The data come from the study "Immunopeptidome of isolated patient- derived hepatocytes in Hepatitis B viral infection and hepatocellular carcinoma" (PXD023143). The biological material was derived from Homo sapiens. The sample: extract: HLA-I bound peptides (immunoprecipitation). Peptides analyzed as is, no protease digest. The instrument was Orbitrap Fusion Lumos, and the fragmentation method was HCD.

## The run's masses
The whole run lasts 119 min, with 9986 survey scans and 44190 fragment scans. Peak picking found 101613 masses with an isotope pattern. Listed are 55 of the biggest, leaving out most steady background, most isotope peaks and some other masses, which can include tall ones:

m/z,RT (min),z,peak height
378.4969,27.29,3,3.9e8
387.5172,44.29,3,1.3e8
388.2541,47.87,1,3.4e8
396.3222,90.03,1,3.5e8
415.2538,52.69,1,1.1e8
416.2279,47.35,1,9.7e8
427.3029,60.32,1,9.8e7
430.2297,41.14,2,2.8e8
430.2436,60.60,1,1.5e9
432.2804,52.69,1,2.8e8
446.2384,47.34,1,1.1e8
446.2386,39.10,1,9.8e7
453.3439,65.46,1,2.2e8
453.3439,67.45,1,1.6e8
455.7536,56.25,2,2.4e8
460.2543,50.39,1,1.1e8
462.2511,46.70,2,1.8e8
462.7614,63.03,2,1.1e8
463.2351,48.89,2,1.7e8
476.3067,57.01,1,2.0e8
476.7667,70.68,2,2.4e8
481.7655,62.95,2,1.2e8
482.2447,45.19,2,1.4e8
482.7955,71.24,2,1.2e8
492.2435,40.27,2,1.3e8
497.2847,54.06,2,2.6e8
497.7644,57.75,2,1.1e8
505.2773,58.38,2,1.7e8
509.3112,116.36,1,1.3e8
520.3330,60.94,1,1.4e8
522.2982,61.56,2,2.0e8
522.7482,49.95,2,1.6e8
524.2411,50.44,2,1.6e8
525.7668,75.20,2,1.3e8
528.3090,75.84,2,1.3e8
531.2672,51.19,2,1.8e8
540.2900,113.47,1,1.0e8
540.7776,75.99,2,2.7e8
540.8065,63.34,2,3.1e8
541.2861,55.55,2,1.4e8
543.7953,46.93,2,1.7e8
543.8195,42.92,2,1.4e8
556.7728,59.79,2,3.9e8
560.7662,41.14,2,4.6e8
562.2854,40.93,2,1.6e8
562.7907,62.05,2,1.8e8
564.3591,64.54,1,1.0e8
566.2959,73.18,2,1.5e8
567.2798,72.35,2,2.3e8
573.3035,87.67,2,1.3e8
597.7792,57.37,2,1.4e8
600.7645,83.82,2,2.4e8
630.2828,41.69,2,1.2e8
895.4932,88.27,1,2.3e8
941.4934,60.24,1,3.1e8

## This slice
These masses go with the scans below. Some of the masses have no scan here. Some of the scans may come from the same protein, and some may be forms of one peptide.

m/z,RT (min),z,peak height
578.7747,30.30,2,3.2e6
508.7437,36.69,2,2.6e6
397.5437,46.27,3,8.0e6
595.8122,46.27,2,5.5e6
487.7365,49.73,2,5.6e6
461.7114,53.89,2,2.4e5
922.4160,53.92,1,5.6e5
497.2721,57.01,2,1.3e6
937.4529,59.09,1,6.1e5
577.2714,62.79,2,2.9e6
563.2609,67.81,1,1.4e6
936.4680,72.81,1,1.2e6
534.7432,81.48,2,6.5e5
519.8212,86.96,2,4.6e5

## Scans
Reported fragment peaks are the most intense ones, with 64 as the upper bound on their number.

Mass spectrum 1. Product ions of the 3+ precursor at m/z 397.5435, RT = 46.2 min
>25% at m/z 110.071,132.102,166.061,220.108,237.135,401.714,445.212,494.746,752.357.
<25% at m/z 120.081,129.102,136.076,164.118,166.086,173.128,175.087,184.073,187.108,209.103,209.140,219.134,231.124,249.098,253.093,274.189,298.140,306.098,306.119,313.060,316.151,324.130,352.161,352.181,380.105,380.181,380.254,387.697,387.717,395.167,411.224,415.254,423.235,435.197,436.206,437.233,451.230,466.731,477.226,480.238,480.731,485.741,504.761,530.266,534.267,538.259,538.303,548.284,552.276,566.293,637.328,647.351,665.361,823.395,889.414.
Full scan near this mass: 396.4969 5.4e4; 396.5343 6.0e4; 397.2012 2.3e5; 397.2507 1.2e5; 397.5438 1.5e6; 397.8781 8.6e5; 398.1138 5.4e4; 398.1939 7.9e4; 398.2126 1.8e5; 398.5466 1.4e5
Assignment: VHDVTLHADAI
Confidence: 0.99
Protein: Elongation factor 2 (EEF2, P13639)
Peak assignments: 132.102: y1; 237.135: b2; 352.161: b3; 451.230: b4; 552.276: b5; 665.361: b6; 401.714: b7++; 437.233: b8++; 494.746: b9++; 530.266: b10++; 534.267: b5-H2O; 647.351: b6-H2O; 485.741: b9-H2O++; 209.140: a2; 423.235: a4; 209.103: internal HA; 253.093: internal HD; 298.140: internal DVT-H2O; 316.151: internal DVT; 324.130: internal HAD; 395.167: internal HADA; 110.071: immonium H

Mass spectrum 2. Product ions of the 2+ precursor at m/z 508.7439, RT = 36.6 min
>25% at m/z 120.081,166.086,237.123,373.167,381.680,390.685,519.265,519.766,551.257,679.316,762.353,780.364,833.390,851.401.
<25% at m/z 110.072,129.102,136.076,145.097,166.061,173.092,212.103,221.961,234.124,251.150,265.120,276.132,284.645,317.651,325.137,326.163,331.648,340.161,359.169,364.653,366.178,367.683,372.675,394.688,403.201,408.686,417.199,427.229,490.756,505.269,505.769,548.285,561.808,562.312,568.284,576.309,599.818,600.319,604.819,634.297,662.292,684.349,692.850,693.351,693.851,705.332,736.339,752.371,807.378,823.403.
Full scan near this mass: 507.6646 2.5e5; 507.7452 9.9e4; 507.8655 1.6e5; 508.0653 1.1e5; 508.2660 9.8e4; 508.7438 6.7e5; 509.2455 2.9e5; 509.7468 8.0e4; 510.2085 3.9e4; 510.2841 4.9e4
Assignment: IHDGQQTAF
Confidence: 0.99
Protein: LLGL scribble cell polarity complex component 2 (LLGL2, Q6P1M3)
Peak assignments: 166.086: y1; 237.123: y2; 251.150: b2; 366.178: b3; 212.103: b4++; 551.257: b5; 276.132: b5++; 679.316: b6; 340.161: b6++; 780.364: b7; 390.685: b7++; 851.401: b8; 662.292: b6-NH3; 331.648: b6-NH3++; 762.353: b7-H2O; 381.680: b7-H2O++; 833.390: b8-H2O; 417.199: b8-H2O++; 752.371: a7; 823.403: a8; 145.097: internal TA-CO; 173.092: internal TA; 110.072: immonium H; 120.081: immonium F

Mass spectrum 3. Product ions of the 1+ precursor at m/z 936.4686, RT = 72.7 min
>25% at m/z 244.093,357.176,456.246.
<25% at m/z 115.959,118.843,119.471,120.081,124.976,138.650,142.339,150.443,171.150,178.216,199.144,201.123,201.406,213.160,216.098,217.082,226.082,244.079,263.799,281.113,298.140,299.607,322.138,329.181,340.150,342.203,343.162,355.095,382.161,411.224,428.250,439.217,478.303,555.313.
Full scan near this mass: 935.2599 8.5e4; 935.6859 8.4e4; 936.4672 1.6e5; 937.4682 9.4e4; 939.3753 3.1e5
Assignment: NEIVVTDF
Confidence: 0.99
Protein: Tripartite motif-containing protein 3 (TRIM3, O75382)
Peak assignments: 281.113: y2; 382.161: y3; 244.093: b2; 357.176: b3; 456.246: b4; 555.313: b5; 439.217: b4-NH3; 216.098: a2; 329.181: a3; 428.250: a4; 171.150: internal VV-CO; 199.144: internal VV; 201.123: internal VT; 213.160: internal IV; 217.082: internal TD; 342.203: internal EIV; 120.081: immonium F

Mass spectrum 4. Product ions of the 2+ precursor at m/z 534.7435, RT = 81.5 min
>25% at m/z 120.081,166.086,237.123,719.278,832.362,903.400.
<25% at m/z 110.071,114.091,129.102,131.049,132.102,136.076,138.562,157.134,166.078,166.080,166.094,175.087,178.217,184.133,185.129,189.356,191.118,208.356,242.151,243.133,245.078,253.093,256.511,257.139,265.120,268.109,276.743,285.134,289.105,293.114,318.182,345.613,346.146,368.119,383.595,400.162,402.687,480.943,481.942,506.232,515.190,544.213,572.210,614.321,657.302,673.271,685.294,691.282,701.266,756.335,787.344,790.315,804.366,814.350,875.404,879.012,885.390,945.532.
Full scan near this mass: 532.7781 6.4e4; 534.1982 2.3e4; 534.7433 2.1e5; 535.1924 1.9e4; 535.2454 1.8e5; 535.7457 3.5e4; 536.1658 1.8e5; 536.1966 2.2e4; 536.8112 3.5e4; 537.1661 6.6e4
Assignment: FHDDGFLAF
Confidence: 0.99
Protein: Basement membrane-specific heparan sulfate proteoglycan core protein (HSPG2, P98160)
Peak assignments: 166.086: y1; 237.123: y2; 285.134: b2; 400.162: b3; 515.190: b4; 572.210: b5; 719.278: b6; 832.362: b7; 903.400: b8; 701.266: b6-H2O; 814.350: b7-H2O; 885.390: b8-H2O; 257.139: a2; 544.213: a5; 691.282: a6; 804.366: a7; 875.404: a8; 157.134: internal LA-CO; 185.129: internal LA; 253.093: internal HD; 318.182: internal GFL; 368.119: internal HDD; 110.071: immonium H; 120.081: immonium F

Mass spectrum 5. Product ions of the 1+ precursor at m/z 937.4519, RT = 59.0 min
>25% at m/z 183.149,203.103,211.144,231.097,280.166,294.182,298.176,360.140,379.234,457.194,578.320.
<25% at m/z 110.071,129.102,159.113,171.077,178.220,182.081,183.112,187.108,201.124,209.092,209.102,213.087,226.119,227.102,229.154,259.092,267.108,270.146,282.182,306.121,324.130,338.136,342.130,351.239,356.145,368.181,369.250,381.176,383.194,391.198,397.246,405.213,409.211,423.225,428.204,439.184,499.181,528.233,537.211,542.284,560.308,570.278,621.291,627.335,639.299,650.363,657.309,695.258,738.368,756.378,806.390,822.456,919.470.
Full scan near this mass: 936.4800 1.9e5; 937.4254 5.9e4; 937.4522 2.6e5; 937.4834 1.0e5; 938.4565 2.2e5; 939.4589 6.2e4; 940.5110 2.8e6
Assignment: TEEPISVY
Confidence: 0.99
Protein: NHL repeat-containing protein 2 (NHLRC2, Q8NBF2)
Peak assignments: 182.081: y1; 368.181: y3; 578.320: y5; 231.097: b2; 360.140: b3; 457.194: b4; 570.278: b5; 657.309: b6; 756.378: b7; 560.308: y5-H2O; 439.184: b4-H2O; 639.299: b6-H2O; 738.368: b7-H2O; 203.103: a2; 542.284: a5; 280.166: internal PIS-H2O; 298.176: internal PIS; 338.136: internal EEP-H2O; 356.145: internal EEP; 397.246: internal PISV

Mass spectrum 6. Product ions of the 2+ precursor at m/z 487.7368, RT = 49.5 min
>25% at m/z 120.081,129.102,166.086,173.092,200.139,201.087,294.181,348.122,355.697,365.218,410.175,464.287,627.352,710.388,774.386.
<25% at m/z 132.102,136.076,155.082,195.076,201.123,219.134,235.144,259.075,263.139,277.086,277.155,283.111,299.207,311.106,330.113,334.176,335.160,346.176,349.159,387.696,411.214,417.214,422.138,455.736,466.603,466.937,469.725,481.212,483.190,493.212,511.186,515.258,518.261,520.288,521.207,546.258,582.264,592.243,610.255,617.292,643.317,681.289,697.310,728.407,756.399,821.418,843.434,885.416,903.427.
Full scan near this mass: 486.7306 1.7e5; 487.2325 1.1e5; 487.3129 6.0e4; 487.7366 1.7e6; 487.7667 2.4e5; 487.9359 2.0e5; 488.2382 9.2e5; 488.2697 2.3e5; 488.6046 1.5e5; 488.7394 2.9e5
Assignment: AEM[Oxidation]YVAKF
Confidence: 0.99
Protein: Elongation factor 2 (EEF2, P13639)
Peak assignments: 166.086: y1; 294.181: y2; 365.218: y3; 464.287: y4; 627.352: y5; 774.386: y6; 387.696: y6++; 903.427: y7; 201.087: b2; 348.122: b3; 511.186: b4; 610.255: b5; 681.289: b6; 277.155: y2-NH3; 710.388: y6-CH4SO; 355.697: y6-CH4SO++; 885.416: y7-H2O; 330.113: b3-H2O; 546.258: b5-CH4SO; 592.243: b5-H2O; 617.292: b6-CH4SO; 173.092: a2; 483.190: a4; 582.264: a5; 455.736: precursor-CH4SO++; 200.139: internal AK; 235.144: internal YV-CO; 259.075: internal EM[Oxidation]-H2O; 263.139: internal YV; 277.086: internal EM[Oxidation]; 283.111: internal M[Oxidation]Y-CO; 299.207: internal VAK; 311.106: internal M[Oxidation]Y; 334.176: internal YVA; 410.175: internal M[Oxidation]YV; 481.212: internal M[Oxidation]YVA; 120.081: immonium F; 136.076: immonium Y

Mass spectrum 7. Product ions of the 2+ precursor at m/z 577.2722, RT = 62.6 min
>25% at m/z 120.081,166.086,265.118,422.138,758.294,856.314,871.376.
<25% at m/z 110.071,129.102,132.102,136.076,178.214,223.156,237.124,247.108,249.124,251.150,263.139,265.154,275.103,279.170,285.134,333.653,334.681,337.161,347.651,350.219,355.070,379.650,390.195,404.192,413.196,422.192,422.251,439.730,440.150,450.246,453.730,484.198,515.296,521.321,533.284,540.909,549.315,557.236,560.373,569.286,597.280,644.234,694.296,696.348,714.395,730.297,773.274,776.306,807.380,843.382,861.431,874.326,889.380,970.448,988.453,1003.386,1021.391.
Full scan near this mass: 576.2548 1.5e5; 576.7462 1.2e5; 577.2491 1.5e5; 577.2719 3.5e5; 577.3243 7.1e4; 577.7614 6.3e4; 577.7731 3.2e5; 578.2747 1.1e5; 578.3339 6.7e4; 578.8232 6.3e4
Assignment: EYM[Oxidation]AQHLVF
Confidence: 0.99
Protein: Striatin-interacting protein 1 (STRIP1, Q5VSL9)
Peak assignments: 166.086: y1; 265.154: y2; 515.296: y4; 714.395: y6; 861.431: y7; 440.150: b3; 776.306: b6; 889.380: b7; 988.453: b8; 275.103: b2-H2O; 422.138: b3-H2O; 758.294: b6-H2O; 379.650: b6-H2O++; 871.376: b7-H2O; 970.448: b8-H2O; 265.118: a2; 223.156: internal HL-CO; 251.150: internal HL; 337.161: internal AQH; 350.219: internal HLV; 450.246: internal AQHL; 484.198: internal M[Oxidation]AQH; 110.071: immonium H; 120.081: immonium F; 136.076: immonium Y

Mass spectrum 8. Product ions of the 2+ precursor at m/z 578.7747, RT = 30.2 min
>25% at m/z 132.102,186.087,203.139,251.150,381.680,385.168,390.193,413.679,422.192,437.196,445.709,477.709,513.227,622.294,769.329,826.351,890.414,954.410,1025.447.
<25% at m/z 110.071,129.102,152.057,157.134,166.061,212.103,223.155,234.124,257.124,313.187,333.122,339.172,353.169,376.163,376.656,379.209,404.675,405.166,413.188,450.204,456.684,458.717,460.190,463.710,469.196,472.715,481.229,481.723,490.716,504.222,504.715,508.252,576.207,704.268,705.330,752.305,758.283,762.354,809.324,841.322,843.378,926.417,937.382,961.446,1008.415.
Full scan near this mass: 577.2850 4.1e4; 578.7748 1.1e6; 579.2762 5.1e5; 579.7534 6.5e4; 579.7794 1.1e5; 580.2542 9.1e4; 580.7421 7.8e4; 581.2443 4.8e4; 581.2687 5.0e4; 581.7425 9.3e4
Assignment: IHQENM[Oxidation]GQAL
Confidence: 0.99
Protein: Argininosuccinate lyase (ASL, P04424)
Peak assignments: 132.102: y1; 203.139: y2; 251.150: b2; 379.209: b3; 508.252: b4; 622.294: b5; 769.329: b6; 385.168: b6++; 826.351: b7; 413.679: b7++; 954.410: b8; 477.709: b8++; 1025.447: b9; 513.227: b9++; 313.187: y3-H2O; 705.330: b6-CH4SO; 752.305: b6-NH3; 376.163: b6-H2O++; 376.656: b6-NH3++; 762.354: b7-CH4SO; 809.324: b7-NH3; 404.675: b7-H2O++; 405.166: b7-NH3++; 890.414: b8-CH4SO; 937.382: b8-NH3; 469.196: b8-NH3++; 961.446: b9-CH4SO; 1008.415: b9-NH3; 504.222: b9-H2O++; 504.715: b9-NH3++; 223.155: a2; 926.417: a8; 186.087: internal GQ; 257.124: internal GQA; 333.122: internal M[Oxidation]GQ; 110.071: immonium H

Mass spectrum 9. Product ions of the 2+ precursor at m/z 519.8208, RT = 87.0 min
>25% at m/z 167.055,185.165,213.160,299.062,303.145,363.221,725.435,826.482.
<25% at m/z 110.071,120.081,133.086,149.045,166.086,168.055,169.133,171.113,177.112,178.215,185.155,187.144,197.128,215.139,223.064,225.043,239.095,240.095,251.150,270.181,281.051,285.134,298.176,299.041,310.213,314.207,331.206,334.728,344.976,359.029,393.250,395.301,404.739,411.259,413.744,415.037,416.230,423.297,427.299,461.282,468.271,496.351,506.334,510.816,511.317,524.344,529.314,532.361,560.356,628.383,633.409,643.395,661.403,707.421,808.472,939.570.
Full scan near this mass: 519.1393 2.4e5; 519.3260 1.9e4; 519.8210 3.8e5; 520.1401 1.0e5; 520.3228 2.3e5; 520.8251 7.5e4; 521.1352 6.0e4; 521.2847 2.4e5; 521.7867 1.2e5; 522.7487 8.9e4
Assignment: VITPVLLHF
Confidence: 0.99
Protein: Transmembrane protein 70, mitochondrial (TMEM70, Q9BUB7)
Peak assignments: 166.086: y1; 303.145: y2; 416.230: y3; 529.314: y4; 628.383: y5; 725.435: y6; 363.221: y6++; 826.482: y7; 413.744: y7++; 939.570: y8; 213.160: b2; 314.207: b3; 411.259: b4; 285.134: y2-H2O; 808.472: y7-H2O; 404.739: y7-H2O++; 461.282: y8-H2O++; 393.250: b4-H2O; 185.165: a2; 510.816: precursor-H2O++; 169.133: internal PV-CO; 187.144: internal IT-CO; 197.128: internal PV; 215.139: internal IT; 251.150: internal LH; 298.176: internal TPV; 310.213: internal PVL; 423.297: internal PVLL; 560.356: internal PVLLH; 110.071: immonium H; 120.081: immonium F; 511.317: precursor-H2O++ M+1

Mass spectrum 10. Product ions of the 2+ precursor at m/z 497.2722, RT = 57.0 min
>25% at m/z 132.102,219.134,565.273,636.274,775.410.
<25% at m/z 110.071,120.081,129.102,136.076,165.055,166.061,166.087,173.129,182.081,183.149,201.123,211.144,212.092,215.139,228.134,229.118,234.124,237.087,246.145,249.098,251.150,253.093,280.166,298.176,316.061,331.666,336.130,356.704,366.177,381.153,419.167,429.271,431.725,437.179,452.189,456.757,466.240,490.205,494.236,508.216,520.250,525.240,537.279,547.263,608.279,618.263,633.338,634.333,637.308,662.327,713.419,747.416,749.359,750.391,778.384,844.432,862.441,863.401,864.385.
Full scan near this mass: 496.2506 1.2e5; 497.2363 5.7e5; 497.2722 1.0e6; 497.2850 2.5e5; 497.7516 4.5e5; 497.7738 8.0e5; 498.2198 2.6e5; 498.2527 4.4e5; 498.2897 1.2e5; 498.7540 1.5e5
Assignment: IHDGAAPISL
Confidence: 0.99
Protein: Basement membrane-specific heparan sulfate proteoglycan core protein (HSPG2, P98160)
Peak assignments: 132.102: y1; 219.134: y2; 429.271: y4; 251.150: b2; 366.177: b3; 494.236: b5; 565.273: b6; 662.327: b7; 331.666: b7++; 775.410: b8; 862.441: b9; 431.725: b9++; 201.123: y2-H2O; 547.263: b6-H2O; 844.432: b9-H2O; 466.240: a5; 537.279: a6; 634.333: a7; 747.416: a8; 183.149: internal PI-CO; 211.144: internal PI; 253.093: internal HD; 280.166: internal PIS-H2O; 298.176: internal PIS; 381.153: internal HDGA; 110.071: immonium H

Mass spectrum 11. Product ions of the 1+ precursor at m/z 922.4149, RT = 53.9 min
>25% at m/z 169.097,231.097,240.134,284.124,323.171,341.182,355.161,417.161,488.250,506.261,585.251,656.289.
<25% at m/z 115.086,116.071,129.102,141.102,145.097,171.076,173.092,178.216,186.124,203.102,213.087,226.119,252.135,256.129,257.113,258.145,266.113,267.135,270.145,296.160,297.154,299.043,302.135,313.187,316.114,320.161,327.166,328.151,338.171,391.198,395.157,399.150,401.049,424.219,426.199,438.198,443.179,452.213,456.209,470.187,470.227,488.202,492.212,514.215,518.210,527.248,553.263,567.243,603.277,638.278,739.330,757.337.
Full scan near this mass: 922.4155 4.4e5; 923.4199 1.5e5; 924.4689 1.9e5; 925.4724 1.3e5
Assignment: TEADPAATF
Confidence: 0.99
Protein: LLGL scribble cell polarity complex component 2 (LLGL2, Q6P1M3)
Peak assignments: 267.135: y2; 338.171: y3; 506.261: y5; 231.097: b2; 302.135: b3; 417.161: b4; 514.215: b5; 585.251: b6; 656.289: b7; 757.337: b8; 320.161: y3-H2O; 391.198: y4-H2O; 488.250: y5-H2O; 603.277: y6-H2O; 399.150: b4-H2O; 567.243: b6-H2O; 638.278: b7-H2O; 739.330: b8-H2O; 203.102: a2; 141.102: internal PA-CO; 145.097: internal AT-CO; 169.097: internal PA; 173.092: internal AT; 213.087: internal DP; 240.134: internal PAA; 284.124: internal ADP; 316.114: internal EAD; 341.182: internal PAAT; 355.161: internal ADPA

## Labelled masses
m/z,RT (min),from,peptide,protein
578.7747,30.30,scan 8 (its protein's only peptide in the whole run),IHQENM[Oxidation]GQAL,ASL (rests on one peptide)
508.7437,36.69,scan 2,IHDGQQTAF,LLGL2
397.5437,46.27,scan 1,VHDVTLHADAI,EEF2
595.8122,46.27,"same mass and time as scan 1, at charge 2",VHDVTLHADAI,EEF2
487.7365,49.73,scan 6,AEM[Oxidation]YVAKF,EEF2
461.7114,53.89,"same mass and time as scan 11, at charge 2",TEADPAATF,LLGL2
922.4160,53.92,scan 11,TEADPAATF,LLGL2
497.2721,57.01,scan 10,IHDGAAPISL,HSPG2
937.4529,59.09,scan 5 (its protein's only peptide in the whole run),TEEPISVY,NHLRC2 (rests on one peptide)
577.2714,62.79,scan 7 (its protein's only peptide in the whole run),EYM[Oxidation]AQHLVF,STRIP1 (rests on one peptide)
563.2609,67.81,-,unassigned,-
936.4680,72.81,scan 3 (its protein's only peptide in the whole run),NEIVVTDF,TRIM3 (rests on one peptide)
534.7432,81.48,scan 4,FHDDGFLAF,HSPG2
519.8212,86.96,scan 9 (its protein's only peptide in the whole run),VITPVLLHF,TMEM70 (rests on one peptide)

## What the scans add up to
- Scans 1 and 6: 2 peptides of Elongation factor 2 (EEF2, P13639). These scans cover residues 229-236 and 704-714 of its 858 residues.
- Scans 2 and 11: 2 peptides of LLGL scribble cell polarity complex component 2 (LLGL2, Q6P1M3). These scans cover residues 318-326 and 339-347 of its 1020 residues.
- Scans 4 and 10: 2 peptides of Basement membrane-specific heparan sulfate proteoglycan core protein (HSPG2, P98160). These scans cover residues 3045-3054 and 4206-4214 of its 4391 residues.